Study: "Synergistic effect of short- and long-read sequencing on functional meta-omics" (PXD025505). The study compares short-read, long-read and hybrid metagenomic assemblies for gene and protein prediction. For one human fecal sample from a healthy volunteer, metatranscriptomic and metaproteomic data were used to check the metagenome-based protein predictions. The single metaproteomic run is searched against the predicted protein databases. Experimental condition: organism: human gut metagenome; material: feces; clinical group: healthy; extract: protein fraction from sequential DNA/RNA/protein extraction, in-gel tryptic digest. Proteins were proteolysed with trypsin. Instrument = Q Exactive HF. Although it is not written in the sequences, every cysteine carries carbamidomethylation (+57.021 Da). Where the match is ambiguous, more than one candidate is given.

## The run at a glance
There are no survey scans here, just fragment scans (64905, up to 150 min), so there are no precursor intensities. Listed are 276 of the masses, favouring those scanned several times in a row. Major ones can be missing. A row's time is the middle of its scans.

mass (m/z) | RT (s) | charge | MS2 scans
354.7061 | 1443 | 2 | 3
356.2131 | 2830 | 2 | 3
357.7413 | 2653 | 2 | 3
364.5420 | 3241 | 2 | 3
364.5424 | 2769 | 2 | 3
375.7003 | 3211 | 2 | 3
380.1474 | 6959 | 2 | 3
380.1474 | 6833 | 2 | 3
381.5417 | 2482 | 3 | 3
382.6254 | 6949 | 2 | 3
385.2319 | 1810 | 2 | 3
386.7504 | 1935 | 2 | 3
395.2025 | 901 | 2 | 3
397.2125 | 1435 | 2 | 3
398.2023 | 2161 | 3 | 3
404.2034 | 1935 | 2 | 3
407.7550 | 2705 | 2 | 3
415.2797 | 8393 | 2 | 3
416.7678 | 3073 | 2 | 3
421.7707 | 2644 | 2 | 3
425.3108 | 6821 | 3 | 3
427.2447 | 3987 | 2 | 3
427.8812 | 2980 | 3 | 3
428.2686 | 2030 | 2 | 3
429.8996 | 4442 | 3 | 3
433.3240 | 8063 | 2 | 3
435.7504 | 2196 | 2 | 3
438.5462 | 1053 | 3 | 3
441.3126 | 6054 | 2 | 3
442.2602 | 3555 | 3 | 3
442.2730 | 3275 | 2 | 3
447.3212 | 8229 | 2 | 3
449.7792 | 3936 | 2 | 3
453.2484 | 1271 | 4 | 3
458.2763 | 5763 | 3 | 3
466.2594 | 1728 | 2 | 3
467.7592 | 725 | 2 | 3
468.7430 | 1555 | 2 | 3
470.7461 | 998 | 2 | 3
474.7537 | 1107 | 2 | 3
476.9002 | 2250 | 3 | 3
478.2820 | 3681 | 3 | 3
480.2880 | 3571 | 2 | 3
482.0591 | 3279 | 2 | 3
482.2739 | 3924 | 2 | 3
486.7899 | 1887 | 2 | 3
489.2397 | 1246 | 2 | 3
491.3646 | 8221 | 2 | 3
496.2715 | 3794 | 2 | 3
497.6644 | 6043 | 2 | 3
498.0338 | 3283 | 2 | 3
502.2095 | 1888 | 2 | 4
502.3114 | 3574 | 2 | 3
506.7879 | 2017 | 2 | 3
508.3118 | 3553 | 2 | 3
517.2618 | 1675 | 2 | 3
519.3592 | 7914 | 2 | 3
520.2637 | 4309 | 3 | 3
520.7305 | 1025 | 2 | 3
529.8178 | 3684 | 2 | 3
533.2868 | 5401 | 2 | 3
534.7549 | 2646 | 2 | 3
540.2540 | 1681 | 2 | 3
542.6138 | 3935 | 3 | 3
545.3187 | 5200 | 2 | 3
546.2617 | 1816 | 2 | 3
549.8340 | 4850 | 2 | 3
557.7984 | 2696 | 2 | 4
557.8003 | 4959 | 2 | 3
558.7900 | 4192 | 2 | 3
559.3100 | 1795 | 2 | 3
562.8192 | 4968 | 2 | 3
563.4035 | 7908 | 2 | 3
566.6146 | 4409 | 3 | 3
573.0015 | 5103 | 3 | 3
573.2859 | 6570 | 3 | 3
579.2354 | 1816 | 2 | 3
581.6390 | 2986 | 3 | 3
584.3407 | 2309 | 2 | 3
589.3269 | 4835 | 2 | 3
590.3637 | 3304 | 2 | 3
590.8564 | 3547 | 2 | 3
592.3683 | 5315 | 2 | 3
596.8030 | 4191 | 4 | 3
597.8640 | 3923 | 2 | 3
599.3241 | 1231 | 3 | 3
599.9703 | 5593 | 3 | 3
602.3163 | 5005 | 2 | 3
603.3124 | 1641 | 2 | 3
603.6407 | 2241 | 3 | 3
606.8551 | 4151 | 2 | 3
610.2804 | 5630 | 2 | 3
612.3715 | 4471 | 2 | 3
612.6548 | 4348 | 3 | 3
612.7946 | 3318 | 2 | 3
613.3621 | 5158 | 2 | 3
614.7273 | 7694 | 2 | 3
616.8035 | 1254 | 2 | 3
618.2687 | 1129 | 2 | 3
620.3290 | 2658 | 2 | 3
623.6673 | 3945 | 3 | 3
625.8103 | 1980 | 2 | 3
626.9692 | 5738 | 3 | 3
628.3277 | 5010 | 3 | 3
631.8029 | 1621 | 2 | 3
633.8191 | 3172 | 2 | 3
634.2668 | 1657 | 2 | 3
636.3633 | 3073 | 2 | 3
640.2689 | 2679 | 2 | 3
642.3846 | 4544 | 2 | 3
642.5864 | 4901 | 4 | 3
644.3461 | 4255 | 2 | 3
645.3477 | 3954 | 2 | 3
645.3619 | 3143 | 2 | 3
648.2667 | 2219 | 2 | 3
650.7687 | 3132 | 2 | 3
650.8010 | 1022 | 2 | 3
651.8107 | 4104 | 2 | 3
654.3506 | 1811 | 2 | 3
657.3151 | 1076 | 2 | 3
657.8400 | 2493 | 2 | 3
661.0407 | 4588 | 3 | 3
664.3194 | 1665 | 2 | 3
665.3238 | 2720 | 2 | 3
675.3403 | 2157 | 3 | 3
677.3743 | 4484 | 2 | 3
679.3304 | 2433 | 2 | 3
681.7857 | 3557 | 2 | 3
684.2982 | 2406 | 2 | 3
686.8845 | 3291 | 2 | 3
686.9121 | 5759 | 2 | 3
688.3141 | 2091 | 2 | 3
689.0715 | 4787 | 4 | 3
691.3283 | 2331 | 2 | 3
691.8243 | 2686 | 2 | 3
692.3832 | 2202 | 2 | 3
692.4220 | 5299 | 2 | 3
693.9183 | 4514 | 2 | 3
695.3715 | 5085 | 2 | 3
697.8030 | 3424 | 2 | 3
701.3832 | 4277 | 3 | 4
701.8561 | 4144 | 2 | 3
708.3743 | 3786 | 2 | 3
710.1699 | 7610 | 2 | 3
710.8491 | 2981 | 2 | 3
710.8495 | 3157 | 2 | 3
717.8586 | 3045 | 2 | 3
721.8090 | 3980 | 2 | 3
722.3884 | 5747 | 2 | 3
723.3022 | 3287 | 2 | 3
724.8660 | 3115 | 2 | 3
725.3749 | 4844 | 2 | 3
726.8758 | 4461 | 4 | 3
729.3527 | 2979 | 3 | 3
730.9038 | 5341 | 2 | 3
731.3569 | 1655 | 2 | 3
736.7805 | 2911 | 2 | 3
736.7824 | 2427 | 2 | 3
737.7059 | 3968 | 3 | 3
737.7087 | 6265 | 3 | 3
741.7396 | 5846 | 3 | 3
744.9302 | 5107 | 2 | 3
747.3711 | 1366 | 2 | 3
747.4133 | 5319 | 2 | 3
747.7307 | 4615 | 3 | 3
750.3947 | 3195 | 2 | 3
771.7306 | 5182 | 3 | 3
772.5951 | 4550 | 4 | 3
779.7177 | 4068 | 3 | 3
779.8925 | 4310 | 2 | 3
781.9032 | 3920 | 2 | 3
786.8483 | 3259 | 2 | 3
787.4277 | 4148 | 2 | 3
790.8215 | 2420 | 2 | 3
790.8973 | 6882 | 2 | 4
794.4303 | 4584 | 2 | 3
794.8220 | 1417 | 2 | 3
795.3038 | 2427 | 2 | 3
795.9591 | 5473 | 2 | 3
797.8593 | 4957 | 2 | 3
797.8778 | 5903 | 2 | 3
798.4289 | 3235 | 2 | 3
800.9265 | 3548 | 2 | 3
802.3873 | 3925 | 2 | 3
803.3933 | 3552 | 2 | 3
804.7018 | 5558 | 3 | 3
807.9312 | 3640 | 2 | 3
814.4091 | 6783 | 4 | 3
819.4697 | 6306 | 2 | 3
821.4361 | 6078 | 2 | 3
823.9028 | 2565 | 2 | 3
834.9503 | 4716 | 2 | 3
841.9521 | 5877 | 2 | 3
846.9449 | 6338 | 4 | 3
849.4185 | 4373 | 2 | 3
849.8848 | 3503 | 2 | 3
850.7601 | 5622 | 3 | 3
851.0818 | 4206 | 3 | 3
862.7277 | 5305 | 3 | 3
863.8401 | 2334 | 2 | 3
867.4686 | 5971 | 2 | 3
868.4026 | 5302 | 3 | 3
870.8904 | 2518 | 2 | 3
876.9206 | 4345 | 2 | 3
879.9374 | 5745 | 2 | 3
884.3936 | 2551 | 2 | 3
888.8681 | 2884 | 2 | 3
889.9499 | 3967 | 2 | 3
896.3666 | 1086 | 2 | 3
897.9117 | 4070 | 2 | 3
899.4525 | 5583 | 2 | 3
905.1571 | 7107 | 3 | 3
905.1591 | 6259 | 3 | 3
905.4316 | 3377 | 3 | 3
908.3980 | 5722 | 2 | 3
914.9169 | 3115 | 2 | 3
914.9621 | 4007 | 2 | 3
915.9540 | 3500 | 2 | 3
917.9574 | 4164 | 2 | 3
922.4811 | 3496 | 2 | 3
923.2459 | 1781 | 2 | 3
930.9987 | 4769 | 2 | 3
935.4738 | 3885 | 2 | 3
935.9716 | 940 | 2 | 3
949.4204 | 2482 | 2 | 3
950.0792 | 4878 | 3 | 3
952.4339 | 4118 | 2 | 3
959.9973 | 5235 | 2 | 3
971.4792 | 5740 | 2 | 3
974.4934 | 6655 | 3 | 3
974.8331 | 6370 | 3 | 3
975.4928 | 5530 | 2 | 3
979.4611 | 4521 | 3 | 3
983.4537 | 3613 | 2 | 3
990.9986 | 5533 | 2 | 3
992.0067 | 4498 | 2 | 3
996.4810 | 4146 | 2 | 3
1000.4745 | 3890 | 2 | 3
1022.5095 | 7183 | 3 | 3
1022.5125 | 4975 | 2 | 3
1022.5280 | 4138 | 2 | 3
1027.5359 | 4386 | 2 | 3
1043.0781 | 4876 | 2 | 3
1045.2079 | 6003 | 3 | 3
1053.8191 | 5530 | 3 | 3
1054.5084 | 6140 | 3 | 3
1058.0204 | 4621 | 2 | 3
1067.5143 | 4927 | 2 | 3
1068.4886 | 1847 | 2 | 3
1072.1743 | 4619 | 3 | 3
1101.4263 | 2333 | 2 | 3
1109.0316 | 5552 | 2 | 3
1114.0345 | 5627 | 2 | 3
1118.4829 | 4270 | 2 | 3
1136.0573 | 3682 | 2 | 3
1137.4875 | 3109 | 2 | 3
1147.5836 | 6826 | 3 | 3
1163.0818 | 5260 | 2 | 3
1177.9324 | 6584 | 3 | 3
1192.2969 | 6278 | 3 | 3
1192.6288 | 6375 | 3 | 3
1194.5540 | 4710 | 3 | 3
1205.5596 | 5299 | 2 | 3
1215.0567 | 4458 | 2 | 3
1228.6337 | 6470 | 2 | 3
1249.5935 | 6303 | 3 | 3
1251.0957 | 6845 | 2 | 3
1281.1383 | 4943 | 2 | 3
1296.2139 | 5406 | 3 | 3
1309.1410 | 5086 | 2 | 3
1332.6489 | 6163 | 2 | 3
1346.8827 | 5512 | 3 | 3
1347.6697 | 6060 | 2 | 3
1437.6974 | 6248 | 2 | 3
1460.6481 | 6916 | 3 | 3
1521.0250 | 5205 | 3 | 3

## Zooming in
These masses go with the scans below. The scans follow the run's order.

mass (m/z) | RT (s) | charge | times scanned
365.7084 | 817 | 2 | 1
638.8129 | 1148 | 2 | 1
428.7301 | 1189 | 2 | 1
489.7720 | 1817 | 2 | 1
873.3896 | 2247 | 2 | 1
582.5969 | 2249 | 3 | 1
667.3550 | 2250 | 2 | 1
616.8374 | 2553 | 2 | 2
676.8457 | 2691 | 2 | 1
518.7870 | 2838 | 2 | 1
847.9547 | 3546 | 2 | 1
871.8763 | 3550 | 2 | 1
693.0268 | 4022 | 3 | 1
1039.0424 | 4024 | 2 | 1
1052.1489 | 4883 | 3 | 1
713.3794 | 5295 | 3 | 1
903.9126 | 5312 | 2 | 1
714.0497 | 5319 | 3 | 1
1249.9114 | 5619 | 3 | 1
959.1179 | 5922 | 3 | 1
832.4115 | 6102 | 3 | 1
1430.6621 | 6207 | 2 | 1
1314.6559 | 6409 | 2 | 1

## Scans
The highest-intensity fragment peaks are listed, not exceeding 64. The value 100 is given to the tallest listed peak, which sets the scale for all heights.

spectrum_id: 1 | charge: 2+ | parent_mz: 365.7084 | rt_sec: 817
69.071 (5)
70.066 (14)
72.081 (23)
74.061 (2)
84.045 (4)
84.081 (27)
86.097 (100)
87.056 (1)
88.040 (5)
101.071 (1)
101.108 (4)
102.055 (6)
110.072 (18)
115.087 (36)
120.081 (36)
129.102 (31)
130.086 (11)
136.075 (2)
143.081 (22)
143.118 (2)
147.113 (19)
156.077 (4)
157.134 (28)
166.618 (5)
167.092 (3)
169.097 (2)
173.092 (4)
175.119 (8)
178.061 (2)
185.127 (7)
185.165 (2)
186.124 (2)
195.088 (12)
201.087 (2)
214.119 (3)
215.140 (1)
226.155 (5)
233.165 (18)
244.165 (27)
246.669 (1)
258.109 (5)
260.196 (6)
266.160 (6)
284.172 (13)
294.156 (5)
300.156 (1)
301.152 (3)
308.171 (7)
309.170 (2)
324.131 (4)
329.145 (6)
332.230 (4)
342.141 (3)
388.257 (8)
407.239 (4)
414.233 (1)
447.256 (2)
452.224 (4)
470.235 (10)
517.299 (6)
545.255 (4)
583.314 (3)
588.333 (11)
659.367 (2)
Putative peptide: AAAEGAIK - secure, 98%
Interpreted peaks: 84.05 immonium E-H2O | 84.08 immonium K-NH3 | 86.10 immonium L/I | 101.11 immonium K | 102.06 immonium E | 115.09 a2 | 129.10 y1-H2O | 130.09 y1-NH3 | 143.08 b2 | 147.11 y1 | 186.12 a3 | 214.12 b3 | 258.11 AEG internal | 260.20 y2 | 329.15 AAEG internal | 388.26 y4 | 517.30 y5 | 588.33 y6 | 659.37 y7

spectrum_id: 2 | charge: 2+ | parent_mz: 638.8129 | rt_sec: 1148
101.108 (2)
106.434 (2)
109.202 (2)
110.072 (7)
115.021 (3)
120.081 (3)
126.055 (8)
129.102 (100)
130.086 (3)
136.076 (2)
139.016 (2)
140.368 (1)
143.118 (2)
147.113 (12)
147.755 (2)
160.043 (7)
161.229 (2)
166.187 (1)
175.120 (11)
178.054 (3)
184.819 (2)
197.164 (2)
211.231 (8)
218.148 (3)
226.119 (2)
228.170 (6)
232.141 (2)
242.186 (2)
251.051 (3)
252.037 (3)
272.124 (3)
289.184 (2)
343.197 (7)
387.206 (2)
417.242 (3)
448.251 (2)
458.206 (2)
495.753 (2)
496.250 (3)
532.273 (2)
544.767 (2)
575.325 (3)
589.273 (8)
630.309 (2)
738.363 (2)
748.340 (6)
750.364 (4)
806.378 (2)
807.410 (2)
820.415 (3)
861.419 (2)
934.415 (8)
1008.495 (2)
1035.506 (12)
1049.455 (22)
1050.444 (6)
Putative peptide: VKDWTDDQAAK - secure, 99%
Interpreted peaks: 101.11 immonium K | 129.10 y1-H2O | 130.09 y1-NH3 | 147.11 y1 | 218.15 y2 | 228.17 b2 | 289.18 y3 | 343.20 b3 | 417.24 y4 | 532.27 y5 | 589.27 y10^2+ | 630.31 p-NH3^2+ | 748.34 y7 | 934.42 y8 | 1049.46 y9

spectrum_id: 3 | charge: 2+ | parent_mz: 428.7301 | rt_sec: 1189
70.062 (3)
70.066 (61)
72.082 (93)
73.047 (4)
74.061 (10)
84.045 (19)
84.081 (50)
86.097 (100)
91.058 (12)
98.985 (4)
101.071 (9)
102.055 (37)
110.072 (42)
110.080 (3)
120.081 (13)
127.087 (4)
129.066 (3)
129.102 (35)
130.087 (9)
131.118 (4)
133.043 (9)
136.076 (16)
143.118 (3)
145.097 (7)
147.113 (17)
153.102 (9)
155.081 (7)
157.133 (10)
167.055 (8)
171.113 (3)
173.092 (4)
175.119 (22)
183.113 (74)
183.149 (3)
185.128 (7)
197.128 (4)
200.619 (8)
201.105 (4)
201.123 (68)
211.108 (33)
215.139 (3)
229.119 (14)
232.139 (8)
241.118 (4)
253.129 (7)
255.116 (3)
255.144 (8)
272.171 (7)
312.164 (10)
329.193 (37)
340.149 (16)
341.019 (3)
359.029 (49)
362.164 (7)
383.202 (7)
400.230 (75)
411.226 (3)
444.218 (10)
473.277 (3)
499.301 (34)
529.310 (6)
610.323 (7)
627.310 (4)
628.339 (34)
Putative peptide: EVEVAGPR - secure, 98%
Interpreted peaks: 70.07 immonium P | 72.08 immonium V | 84.05 immonium E-H2O | 101.07 AG-CO internal | 102.06 a1 | 127.09 GP-CO internal | 129.07 AG internal | 143.12 VA-CO internal | 155.08 GP internal | 171.11 VA internal | 175.12 y1 | 200.62 y4^2+ | 201.12 a2 | 211.11 b2-H2O | 229.12 b2 | 255.14 y2-NH3 | 272.17 y2 | 312.16 y3-NH3 | 329.19 y3 | 340.15 b3-H2O | 383.20 y4-NH3 | 400.23 y4 | 499.30 y5 | 628.34 y6

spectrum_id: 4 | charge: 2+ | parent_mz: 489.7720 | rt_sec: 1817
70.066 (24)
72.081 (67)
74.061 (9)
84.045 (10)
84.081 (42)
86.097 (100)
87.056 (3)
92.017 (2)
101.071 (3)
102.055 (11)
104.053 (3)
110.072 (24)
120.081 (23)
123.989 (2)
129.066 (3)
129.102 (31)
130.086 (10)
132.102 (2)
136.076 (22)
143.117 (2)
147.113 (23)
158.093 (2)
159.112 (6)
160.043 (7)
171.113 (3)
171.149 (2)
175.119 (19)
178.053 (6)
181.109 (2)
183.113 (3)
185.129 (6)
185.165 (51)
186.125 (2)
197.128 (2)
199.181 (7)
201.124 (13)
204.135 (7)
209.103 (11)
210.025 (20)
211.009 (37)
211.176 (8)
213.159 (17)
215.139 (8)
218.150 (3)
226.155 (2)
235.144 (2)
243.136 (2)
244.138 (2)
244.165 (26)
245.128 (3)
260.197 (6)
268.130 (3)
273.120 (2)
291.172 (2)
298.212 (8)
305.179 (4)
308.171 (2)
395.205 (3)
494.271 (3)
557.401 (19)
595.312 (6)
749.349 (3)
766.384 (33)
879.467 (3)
Putative peptide: VLGNTVGYR - secure, 99%
Interpreted peaks: 72.08 immonium V | 74.06 immonium T | 86.10 immonium L/I | 87.06 immonium N | 136.08 immonium Y | 143.12 LG-CO internal | 158.09 y1-NH3 | 171.11 LG internal | 175.12 y1 | 183.11 TV-H2O internal | 185.17 a2 | 201.12 TV internal | 213.16 b2 | 273.12 GNT internal | 395.21 y3 | 494.27 y4 | 595.31 y5 | 749.35 y7-NH3 | 766.38 y7 | 879.47 y8

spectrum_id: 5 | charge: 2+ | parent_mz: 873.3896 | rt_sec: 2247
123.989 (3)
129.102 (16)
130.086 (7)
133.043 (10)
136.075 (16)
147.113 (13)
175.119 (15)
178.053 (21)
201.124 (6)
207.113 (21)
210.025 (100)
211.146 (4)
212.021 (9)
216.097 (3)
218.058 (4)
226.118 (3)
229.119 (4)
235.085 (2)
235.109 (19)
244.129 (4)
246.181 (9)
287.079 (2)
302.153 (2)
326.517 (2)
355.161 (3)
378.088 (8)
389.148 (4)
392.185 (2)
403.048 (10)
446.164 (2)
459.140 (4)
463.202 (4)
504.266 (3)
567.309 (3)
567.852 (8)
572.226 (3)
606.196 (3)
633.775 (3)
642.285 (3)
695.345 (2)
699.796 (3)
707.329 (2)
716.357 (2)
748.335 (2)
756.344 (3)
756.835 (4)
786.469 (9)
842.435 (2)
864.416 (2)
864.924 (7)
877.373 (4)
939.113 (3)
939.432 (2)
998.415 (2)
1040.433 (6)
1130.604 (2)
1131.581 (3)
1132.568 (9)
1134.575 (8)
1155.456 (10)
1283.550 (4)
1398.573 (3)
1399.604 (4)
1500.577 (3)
Putative peptide: AYLDKDYEEDEEVK - secure, 99%
Interpreted peaks: 129.10 y1-H2O | 130.09 y1-NH3 | 136.08 immonium Y | 147.11 y1 | 207.11 a2 | 235.11 b2 | 246.18 y2 | 504.27 y4 | 633.78 y10-NH3^2+ | 642.29 y10^2+ | 699.80 y11^2+ | 748.34 y6 | 756.34 y12^2+ | 877.37 y7 | 1040.43 y8 | 1155.46 y9 | 1283.55 y10 | 1398.57 y11 | 1500.58 b12

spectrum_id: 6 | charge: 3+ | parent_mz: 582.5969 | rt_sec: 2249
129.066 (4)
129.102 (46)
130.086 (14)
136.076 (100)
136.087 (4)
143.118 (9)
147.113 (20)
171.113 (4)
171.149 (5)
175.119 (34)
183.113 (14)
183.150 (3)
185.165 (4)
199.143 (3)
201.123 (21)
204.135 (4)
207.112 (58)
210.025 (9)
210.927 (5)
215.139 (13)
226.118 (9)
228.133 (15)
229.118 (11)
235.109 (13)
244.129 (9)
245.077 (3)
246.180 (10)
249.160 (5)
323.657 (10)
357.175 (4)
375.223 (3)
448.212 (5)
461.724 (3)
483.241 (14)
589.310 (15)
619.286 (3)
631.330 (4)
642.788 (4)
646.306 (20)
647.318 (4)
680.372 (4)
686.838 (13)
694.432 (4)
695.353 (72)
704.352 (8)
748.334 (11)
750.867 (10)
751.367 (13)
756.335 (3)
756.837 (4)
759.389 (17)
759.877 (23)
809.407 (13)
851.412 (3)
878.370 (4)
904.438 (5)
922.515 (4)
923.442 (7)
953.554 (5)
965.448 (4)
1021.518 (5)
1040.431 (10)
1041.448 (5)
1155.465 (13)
Same neutral mass as scan 5, in a different charge state and at about the same time. Shared peaks include scan 5's b2, y1, y2, y6, y8, y9 and y12^2+.
Putative peptide: AYLDKDYEEDEEVK - secure, 99%
Interpreted peaks: 129.10 y1-H2O | 130.09 y1-NH3 | 136.08 immonium Y | 147.11 y1 | 207.11 a2 | 235.11 b2 | 246.18 y2 | 375.22 y3 | 619.29 y5 | 748.33 y6 | 756.34 y12^2+ | 756.84 y12^2+ 13C | 1040.43 y8 | 1155.47 y9

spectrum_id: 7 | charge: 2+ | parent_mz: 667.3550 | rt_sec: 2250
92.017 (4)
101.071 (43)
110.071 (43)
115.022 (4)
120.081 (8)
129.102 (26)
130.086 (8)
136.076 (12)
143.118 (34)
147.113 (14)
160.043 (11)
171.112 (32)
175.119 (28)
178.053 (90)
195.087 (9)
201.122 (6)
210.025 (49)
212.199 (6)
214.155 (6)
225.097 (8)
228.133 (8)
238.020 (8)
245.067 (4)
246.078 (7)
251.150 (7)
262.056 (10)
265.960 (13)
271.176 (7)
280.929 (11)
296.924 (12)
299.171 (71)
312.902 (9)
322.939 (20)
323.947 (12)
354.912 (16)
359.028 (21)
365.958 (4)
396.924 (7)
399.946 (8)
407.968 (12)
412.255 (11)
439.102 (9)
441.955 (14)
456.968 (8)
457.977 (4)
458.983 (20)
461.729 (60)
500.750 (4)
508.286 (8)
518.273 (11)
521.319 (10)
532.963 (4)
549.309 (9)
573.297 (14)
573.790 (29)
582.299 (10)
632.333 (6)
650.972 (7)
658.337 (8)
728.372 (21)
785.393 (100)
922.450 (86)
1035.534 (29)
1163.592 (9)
Putative peptide: AVQLHGGYGYIR - secure, 99%
Interpreted peaks: 101.07 immonium Q | 110.07 immonium H | 136.08 immonium Y | 143.12 a2 | 171.11 b2 | 175.12 y1 | 195.09 HG internal | 228.13 VQ internal | 251.15 LH internal | 271.18 a3 | 299.17 b3 | 412.26 b4 | 461.73 y8^2+ | 508.29 y4 | 518.27 y9^2+ | 521.32 a5 | 549.31 b5 | 573.79 y10-NH3^2+ | 582.30 y10^2+ | 728.37 y6 | 785.39 y7 | 922.45 y8 | 1035.53 y9 | 1163.59 y10

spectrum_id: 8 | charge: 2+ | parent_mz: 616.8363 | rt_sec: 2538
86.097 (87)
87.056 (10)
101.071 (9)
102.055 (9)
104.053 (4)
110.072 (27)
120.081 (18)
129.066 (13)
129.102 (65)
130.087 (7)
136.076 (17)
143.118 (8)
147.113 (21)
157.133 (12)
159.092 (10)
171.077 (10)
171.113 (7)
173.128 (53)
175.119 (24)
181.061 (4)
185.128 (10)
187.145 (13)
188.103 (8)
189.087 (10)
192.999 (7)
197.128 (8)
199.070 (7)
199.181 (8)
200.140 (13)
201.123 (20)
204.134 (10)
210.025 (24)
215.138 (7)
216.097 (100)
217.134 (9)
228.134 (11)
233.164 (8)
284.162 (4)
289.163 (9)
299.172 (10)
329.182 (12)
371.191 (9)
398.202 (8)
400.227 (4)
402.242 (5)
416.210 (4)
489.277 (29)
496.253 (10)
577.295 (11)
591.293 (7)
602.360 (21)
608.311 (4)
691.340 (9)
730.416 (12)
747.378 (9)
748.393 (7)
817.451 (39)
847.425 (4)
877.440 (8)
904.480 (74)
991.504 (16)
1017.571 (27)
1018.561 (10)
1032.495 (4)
Putative peptide: TNLSSQISLNR - secure, 99%
Interpreted peaks: 86.10 immonium L/I | 87.06 immonium N | 101.07 immonium Q | 173.13 LS-CO internal | 175.12 y1 | 188.10 a2 | 199.07 b2-NH3 | 200.14 NL-CO internal | 201.12 LS internal | 216.10 b2 | 228.13 NL internal | 289.16 y2 | 329.18 b3 | 398.20 b4-H2O | 400.23 y7-H2O^2+ | 402.24 y3 | 416.21 b4 | 489.28 y4 | 602.36 y5 | 608.31 p-NH3^2+ | 730.42 y6 | 817.45 y7 | 904.48 y8 | 1017.57 y9

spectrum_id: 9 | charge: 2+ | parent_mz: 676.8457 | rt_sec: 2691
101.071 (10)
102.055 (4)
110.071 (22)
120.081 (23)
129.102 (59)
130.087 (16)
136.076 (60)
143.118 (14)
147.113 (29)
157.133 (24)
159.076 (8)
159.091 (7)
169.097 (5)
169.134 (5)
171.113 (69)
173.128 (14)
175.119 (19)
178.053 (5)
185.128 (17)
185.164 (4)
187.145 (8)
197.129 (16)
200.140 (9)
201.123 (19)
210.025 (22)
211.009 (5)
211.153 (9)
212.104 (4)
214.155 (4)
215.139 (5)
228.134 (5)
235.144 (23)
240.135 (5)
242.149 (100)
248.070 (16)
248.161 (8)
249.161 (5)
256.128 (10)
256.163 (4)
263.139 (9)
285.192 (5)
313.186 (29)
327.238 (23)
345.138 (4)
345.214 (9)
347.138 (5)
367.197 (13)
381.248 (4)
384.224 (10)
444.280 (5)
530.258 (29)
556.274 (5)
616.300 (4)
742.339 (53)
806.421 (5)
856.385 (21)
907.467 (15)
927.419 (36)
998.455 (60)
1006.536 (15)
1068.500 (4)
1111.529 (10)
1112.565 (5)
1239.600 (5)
Putative peptide: IGAIAANPDYGYK - secure, 99%
Interpreted peaks: 129.10 y1-H2O | 130.09 y1-NH3 | 136.08 immonium Y | 143.12 a2 | 147.11 y1 | 157.13 AI-CO internal | 171.11 b2 | 185.13 AI internal | 212.10 NP internal | 214.16 a3 | 242.15 b3 | 313.19 GAIA internal | 367.20 y3 | 530.26 y4 | 556.27 y10^2+ | 742.34 y6 | 856.39 y7 | 927.42 y8 | 998.46 y9 | 1239.60 y12

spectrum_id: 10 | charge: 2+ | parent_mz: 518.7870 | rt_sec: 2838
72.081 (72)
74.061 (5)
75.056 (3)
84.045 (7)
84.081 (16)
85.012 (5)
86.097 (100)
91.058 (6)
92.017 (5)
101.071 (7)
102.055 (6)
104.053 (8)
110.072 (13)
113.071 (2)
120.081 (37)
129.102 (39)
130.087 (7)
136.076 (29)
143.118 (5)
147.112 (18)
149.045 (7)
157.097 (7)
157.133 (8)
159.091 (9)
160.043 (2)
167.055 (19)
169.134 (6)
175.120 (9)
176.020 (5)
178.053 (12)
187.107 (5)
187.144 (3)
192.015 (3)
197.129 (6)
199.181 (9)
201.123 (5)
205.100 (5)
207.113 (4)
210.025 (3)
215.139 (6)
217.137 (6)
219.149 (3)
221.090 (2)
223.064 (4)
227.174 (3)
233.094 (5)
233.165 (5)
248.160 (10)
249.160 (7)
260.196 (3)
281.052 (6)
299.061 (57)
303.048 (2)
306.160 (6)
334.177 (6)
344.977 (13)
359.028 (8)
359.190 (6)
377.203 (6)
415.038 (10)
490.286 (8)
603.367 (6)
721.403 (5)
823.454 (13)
Putative peptide: GGVGYILETK - secure, 99%
Interpreted peaks: 72.08 immonium V | 74.06 immonium T | 84.05 immonium E-H2O | 84.08 immonium K-NH3 | 86.10 immonium L/I | 102.06 immonium E | 129.10 y1-H2O | 130.09 y1-NH3 | 136.08 immonium Y | 147.11 y1 | 248.16 y2 | 334.18 GYI internal | 359.19 y3-H2O | 377.20 y3 | 490.29 y4 | 603.37 y5 | 823.45 y7

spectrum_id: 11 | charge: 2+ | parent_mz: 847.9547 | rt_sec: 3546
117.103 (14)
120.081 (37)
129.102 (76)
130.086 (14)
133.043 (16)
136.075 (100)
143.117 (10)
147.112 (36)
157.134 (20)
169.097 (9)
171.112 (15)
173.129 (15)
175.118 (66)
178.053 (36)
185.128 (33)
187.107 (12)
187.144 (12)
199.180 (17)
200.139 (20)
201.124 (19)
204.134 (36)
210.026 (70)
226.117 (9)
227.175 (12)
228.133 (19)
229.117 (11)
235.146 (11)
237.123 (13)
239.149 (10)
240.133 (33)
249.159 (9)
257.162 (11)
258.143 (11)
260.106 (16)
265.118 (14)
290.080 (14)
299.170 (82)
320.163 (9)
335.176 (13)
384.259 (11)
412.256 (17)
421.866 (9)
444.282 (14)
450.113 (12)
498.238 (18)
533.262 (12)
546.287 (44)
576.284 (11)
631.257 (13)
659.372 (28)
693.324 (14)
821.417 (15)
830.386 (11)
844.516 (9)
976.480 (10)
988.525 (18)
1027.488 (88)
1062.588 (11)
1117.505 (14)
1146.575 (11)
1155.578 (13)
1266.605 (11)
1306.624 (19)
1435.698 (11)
Putative peptide: AINIQKPGFVEYMGK - uncertain, 50%; alternatively ALNIQKPGFVEYMGK - uncertain, 50%
The I/L forms fit the peaks equally well.
Interpreted peaks for the first candidate: 120.08 immonium F | 129.10 y1-H2O | 130.09 y1-NH3 | 136.08 immonium Y | 147.11 y1 | 157.13 a2 | 185.13 b2 | 187.11 y2-NH3 | 204.13 y2 | 299.17 b3 | 335.18 y3 | 384.26 a4 | 412.26 b4 | 498.24 y4 | 693.32 PGFVEY internal | 1027.49 y9 | 1155.58 y10 | 1266.61 y11-NH3

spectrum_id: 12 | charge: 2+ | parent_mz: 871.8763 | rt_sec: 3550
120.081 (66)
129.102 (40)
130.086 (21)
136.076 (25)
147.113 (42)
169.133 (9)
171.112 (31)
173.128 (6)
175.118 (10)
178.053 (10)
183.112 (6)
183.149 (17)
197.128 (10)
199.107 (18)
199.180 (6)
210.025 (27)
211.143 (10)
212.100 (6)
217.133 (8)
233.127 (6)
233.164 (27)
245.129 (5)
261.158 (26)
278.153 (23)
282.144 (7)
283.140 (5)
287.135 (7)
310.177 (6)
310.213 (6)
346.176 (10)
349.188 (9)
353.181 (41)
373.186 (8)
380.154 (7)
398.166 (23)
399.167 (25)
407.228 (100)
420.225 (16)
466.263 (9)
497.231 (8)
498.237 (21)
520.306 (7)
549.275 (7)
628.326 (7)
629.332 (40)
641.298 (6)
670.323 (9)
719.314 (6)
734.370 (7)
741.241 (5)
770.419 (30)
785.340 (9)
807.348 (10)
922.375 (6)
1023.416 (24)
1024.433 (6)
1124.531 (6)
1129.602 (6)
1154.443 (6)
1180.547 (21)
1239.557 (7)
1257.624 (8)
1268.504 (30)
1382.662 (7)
Putative peptide: TPFQNMTDEEEAAMK isolated at M+1 - secure, 99%
Interpreted peaks: 120.08 immonium F | 129.10 y1-H2O | 130.09 y1-NH3 | 147.11 y1 | 171.11 a2 | 199.11 b2 | 278.15 y2 | 346.18 b3 | 349.19 y3 | 373.19 PFQ internal | 420.23 y4 | 549.28 y5 | 719.31 b6 | 807.35 y7 | 922.38 y8 | 1023.42 y9 | 1154.44 y10 | 1268.50 y11

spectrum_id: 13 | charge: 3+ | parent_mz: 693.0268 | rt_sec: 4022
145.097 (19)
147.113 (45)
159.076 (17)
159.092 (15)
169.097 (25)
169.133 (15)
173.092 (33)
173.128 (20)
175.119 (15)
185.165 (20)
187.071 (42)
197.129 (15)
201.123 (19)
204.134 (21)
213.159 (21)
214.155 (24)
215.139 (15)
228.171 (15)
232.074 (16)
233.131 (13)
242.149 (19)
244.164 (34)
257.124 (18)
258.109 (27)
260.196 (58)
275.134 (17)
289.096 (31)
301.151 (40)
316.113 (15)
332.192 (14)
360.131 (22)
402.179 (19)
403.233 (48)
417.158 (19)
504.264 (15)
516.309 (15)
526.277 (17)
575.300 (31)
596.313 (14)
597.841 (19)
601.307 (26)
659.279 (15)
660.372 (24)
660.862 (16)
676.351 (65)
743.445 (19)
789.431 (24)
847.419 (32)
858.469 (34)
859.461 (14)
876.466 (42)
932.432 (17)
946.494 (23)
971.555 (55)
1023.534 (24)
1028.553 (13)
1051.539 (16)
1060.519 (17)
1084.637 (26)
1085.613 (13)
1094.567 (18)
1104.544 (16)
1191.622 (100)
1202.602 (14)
Putative peptide: ADACQIVKPAFSLTAEDIK - secure, 99%
Interpreted peaks: 147.11 y1 | 159.08 a2 | 187.07 b2 | 258.11 b3 | 260.20 y2 | 316.11 AED internal | 360.13 ACQ internal | 402.18 CQI internal | 417.16 TAED internal | 504.26 y4 | 575.30 y5 | 596.31 y11^2+ | 601.31 b11^2+ | 659.28 b6 | 660.37 y12^2+ | 676.35 y6 | 789.43 y7 | 876.47 y8 | 1023.53 y9 | 1094.57 y10 | 1191.62 y11

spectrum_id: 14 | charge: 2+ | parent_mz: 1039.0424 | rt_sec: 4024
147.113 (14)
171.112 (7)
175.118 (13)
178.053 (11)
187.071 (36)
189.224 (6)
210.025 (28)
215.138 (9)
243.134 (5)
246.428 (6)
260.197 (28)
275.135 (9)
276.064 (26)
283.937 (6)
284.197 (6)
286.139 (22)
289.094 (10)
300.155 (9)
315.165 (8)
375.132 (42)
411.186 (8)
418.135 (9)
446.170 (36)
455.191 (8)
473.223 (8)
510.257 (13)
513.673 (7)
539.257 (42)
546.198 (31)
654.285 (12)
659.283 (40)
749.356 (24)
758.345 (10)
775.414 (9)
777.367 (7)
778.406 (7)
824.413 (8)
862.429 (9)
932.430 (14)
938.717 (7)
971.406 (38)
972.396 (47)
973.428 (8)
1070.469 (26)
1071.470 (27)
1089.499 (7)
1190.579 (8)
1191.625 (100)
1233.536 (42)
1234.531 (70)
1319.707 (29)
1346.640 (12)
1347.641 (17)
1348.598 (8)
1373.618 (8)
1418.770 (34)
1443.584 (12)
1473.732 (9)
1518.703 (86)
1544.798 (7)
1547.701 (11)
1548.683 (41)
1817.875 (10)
The same neutral mass as scan 13, in a different charge state and at about the same time. The peaks in common include that scan's b2, b6, y1, y2 and y11.
Putative peptide: ADACQIVKPAFSLTAEDIK - probable, 90%
Interpreted peaks: 147.11 y1 | 187.07 b2 | 260.20 y2 | 418.14 b4 | 546.20 b5 | 659.28 b6 | 758.35 b7 | 778.41 b15-H2O^2+ | 1191.63 y11 | 1319.71 y12 | 1418.77 y13 | 1817.88 b17

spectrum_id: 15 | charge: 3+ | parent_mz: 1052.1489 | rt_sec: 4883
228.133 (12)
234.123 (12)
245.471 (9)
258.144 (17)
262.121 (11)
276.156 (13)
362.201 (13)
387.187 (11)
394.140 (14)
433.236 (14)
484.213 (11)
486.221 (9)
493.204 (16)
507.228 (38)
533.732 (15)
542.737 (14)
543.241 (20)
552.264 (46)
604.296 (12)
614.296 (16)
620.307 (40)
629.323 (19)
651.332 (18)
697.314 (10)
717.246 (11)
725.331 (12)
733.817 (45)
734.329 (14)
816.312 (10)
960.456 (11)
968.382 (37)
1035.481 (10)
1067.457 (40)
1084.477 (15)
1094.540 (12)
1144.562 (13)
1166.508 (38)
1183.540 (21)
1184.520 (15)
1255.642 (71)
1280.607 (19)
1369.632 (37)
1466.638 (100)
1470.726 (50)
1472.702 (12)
Putative peptide: QTGGHGQFGDVVINFEPCDSEQVVFEEK isolated at M+2 - favoured, 80%; alternatively QTGGHGQFGDVVIN(deam)FEPCDSEQVVFEEK isolated at M+1 - outside chance, 10%
The extra dalton could be deamidation or an isotope peak.
Interpreted peaks for the first candidate: 228.13 IN internal | 258.14 y2-H2O | 276.16 y2 | 387.19 y3-H2O | 484.21 b10-H2O^2+ | 493.20 b10^2+ | 533.73 b11-H2O^2+ | 542.74 b11^2+ | 543.24 b11^2+ 13C | 552.26 y4 | 651.33 y5 | 697.31 b14-NH3^2+ | 717.25 PCDSEQ internal | 733.82 y12^2+ | 968.38 b10-NH3 | 1067.46 b11-NH3 | 1084.48 b11 | 1094.54 y9 | 1166.51 b12-NH3 | 1183.54 b12 | 1466.64 y12

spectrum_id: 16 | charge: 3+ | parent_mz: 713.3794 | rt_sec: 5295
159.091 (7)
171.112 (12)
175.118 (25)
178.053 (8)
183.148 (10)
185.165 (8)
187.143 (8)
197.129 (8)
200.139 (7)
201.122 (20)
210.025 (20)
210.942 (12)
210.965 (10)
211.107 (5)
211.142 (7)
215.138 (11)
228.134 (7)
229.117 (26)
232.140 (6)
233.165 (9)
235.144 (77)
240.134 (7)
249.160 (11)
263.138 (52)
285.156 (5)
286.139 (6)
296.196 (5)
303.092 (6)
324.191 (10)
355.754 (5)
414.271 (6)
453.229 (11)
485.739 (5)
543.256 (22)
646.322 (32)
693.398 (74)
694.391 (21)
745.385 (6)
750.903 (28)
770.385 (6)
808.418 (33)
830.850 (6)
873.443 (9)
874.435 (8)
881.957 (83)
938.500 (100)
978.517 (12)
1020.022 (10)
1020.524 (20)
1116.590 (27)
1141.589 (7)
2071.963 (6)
Putative peptide: VYLFDDLRPTPEVSFAIR - probable, 90%
Interpreted peaks: 175.12 y1 | 201.12 DL-CO internal | 229.12 DL internal | 235.14 a2 | 263.14 b2 | 693.40 y12^2+ | 750.90 y13^2+ | 808.42 y14^2+ | 873.44 y15-NH3^2+ | 881.96 y15^2+ | 938.50 y16^2+ | 1020.02 y17^2+ | 1020.52 y17^2+ 13C | 1116.59 y10

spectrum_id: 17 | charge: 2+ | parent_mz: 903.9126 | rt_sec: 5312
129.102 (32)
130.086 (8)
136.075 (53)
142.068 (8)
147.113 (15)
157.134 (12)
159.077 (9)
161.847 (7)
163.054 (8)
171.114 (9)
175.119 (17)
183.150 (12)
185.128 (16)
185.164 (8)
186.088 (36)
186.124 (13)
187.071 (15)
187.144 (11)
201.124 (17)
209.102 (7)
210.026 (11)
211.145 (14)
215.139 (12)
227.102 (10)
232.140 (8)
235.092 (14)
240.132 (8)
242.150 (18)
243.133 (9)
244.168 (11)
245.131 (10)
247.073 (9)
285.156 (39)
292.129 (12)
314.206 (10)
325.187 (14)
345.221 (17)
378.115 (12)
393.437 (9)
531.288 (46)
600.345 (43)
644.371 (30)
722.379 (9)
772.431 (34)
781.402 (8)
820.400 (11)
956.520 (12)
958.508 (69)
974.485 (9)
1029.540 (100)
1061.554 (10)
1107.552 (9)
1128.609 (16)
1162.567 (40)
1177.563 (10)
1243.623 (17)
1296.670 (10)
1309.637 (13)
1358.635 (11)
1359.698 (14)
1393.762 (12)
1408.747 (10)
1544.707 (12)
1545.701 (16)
Putative peptide: MMDADDVAWQIGELGR - secure, 99%
Interpreted peaks: 175.12 y1 | 232.14 y2 | 235.09 a2 | 345.22 y3 | 378.12 b3 | 531.29 y5 | 644.37 y6 | 772.43 y7 | 958.51 y8 | 1029.54 y9 | 1128.61 y10 | 1243.62 y11 | 1544.71 y14 | 1545.70 y14 13C

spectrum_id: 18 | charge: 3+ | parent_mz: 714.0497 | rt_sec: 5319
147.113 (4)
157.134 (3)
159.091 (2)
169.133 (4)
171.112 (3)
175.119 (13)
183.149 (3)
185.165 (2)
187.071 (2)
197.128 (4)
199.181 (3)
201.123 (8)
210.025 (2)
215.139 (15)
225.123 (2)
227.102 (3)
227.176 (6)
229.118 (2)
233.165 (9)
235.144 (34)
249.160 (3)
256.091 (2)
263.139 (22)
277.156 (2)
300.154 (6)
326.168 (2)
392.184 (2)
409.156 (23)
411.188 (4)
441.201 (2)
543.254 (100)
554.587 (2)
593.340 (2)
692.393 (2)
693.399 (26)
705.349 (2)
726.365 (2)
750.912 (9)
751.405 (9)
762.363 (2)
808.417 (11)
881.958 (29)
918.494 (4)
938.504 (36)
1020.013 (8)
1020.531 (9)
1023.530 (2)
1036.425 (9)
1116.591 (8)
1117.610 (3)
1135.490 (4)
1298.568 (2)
Putative peptide: VYLFDDLRPTPEVSFAIR isolated at M+2 - secure, 99%
Interpreted peaks: 175.12 y1 | 201.12 DL-CO internal | 227.10 PE internal | 229.12 DL internal | 235.14 a2 | 249.16 YL-CO internal | 263.14 b2 | 277.16 YL internal | 593.34 y5 | 693.40 y12^2+ | 750.91 y13^2+ | 808.42 y14^2+ | 881.96 y15^2+ | 918.49 y8 | 938.50 y16^2+ | 1116.59 y10

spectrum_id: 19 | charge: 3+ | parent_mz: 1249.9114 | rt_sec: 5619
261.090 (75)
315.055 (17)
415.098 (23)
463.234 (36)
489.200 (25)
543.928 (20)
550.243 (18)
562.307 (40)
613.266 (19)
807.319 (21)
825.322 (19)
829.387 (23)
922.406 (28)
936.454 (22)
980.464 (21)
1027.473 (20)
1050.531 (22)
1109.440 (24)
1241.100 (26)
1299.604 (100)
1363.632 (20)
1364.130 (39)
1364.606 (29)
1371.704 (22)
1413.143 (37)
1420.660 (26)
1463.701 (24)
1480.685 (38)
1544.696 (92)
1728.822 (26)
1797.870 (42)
Putative peptide: MELDGYNVVEGAYTSIYNHQGNN(deam)QLCTIVAMNK - outside chance, 35%; alternatively MELDGYNVVEGAYTSIYNHQGN(deam)NQLCTIVAMNK - outside chance, 25%; alternatively MELDGYNVVEGAYTSIYNHQGNNQ(deam)LCTIVAMNK - outside chance, 10%; alternatively other - outside chance, 30%
Too few site-determining ions to place the modification firmly.
Interpreted peaks for the first candidate: 261.09 b2 | 463.23 y4 | 489.20 b4 | 562.31 y5 | 922.41 b8 | 936.45 y8 | 1299.60 y23^2+ | 1364.13 y24^2+ | 1463.70 y13 | 1728.82 y15

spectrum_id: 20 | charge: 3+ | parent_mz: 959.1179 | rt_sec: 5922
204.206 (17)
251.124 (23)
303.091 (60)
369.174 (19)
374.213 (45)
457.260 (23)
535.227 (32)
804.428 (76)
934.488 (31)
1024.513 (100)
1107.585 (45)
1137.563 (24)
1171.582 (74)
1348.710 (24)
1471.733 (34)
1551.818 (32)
Putative peptide: GQGPAWSNSLFEDNAEFGYGM(ox)LLAQR isolated at M+1 - uncertain, 55%; alternatively other - uncertain, 45%
Interpreted peaks: 374.21 y3 | 804.43 y7 | 1024.51 y9 | 1171.58 y10

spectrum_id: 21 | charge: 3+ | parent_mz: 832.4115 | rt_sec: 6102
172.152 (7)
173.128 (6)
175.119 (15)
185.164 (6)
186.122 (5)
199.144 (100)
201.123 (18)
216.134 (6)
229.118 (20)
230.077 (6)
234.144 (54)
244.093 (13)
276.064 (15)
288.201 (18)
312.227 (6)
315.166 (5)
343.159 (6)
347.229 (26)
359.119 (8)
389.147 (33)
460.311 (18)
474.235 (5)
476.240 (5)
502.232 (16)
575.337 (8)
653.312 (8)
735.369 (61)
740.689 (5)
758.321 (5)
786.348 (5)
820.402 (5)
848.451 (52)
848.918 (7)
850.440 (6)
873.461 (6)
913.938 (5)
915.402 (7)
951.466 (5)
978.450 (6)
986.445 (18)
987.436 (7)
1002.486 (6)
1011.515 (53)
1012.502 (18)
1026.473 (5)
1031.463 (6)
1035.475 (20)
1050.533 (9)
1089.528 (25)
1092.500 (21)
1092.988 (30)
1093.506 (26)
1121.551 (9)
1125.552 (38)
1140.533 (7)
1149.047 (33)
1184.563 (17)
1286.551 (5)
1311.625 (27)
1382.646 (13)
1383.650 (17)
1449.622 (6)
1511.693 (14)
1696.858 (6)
Putative peptide: VVIDNEEGKEAWNYICDLISK - secure, 99%
Interpreted peaks: 173.13 IS-CO internal | 186.12 GK internal | 199.14 b2 | 201.12 IS internal | 216.13 y2-H2O | 229.12 ID internal | 230.08 DN internal | 234.14 y2 | 244.09 NE internal | 276.06 CD internal | 312.23 b3 | 315.17 EGK internal | 343.16 IDN internal | 347.23 y3 | 359.12 DNE internal | 389.15 ICD internal | 460.31 y4 | 502.23 ICDL internal | 575.34 y5 | 653.31 b6-NH3 | 735.37 y6 | 820.40 y13^2+ | 848.45 y7 | 848.92 y14^2+ | 1011.52 y8 | 1026.47 y17-NH3^2+ | 1092.50 y18^2+ | 1125.55 y9 | 1140.53 y19-NH3^2+ | 1149.05 y19^2+ | 1184.56 b11 | 1311.63 y10 | 1511.69 y12

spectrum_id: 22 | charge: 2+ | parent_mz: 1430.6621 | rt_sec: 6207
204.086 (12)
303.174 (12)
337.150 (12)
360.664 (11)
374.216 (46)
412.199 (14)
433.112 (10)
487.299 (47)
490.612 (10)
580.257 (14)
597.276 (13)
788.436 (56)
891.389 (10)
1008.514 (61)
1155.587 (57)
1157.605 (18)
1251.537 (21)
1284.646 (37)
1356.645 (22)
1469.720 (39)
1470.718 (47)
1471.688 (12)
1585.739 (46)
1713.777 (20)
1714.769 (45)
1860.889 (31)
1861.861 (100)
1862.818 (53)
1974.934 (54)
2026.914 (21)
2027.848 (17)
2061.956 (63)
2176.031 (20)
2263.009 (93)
Putative peptide: GQGPAWSNSLFEDN(deam)AEFGYGMLLAQR isolated at M+1 - probable, 90%
Interpreted peaks: 303.17 y2 | 374.22 y3 | 412.20 GPAW internal | 487.30 y4 | 580.26 b6-NH3 | 597.28 b6 | 788.44 y7 | 1008.51 y9 | 1155.59 y10 | 1284.65 y11 | 1470.72 y13 | 1585.74 y14 | 1714.77 y15 | 1861.86 y16 | 1974.93 y17 | 2061.96 y18 | 2176.03 y19 | 2263.01 y20

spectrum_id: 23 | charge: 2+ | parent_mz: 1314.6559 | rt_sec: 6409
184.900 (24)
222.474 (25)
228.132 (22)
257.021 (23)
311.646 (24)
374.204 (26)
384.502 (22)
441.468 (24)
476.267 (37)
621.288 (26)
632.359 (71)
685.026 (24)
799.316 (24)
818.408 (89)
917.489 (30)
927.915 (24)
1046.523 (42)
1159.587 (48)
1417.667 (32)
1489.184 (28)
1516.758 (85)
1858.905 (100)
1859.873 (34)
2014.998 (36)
Putative peptide: IENQEGVDNIDEILEVADGVMVAR - probable, 90%
Interpreted peaks: 228.13 NI internal | 476.27 y4 | 632.36 y6 | 818.41 y8 | 917.49 y9 | 1046.52 y10 | 1159.59 y11 | 1516.76 y14 | 1858.91 y17 | 2015.00 y19

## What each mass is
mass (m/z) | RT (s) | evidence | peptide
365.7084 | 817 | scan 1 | AAAEGAIK
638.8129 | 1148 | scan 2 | VKDWTDDQAAK
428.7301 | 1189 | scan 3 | EVEVAGPR
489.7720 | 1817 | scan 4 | VLGNTVGYR
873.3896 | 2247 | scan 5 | AYLDKDYEEDEEVK
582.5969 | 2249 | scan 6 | AYLDKDYEEDEEVK
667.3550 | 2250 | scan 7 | AVQLHGGYGYIR
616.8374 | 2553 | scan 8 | TNLSSQISLNR
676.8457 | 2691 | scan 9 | IGAIAANPDYGYK
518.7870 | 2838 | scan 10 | GGVGYILETK
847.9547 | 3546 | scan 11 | AINIQKPGFVEYMGK (I or L uncertain)
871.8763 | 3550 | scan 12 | TPFQNMTDEEEAAMK isolated at M+1
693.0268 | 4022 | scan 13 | ADACQIVKPAFSLTAEDIK
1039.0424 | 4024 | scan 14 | ADACQIVKPAFSLTAEDIK
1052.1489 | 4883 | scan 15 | QTGGHGQFGDVVINFEPCDSEQVVFEEK isolated at M+2 (uncertain)
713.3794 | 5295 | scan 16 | VYLFDDLRPTPEVSFAIR
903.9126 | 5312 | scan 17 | MMDADDVAWQIGELGR
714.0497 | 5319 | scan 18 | VYLFDDLRPTPEVSFAIR isolated at M+2
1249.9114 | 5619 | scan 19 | MELDGYNVVEGAYTSIYNHQGNN(deam)QLCTIVAMNK (only a guess)
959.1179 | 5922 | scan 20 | GQGPAWSNSLFEDNAEFGYGM(ox)LLAQR isolated at M+1 (uncertain)
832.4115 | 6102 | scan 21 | VVIDNEEGKEAWNYICDLISK
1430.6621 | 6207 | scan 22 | GQGPAWSNSLFEDN(deam)AEFGYGMLLAQR isolated at M+1
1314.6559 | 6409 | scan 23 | IENQEGVDNIDEILEVADGVMVAR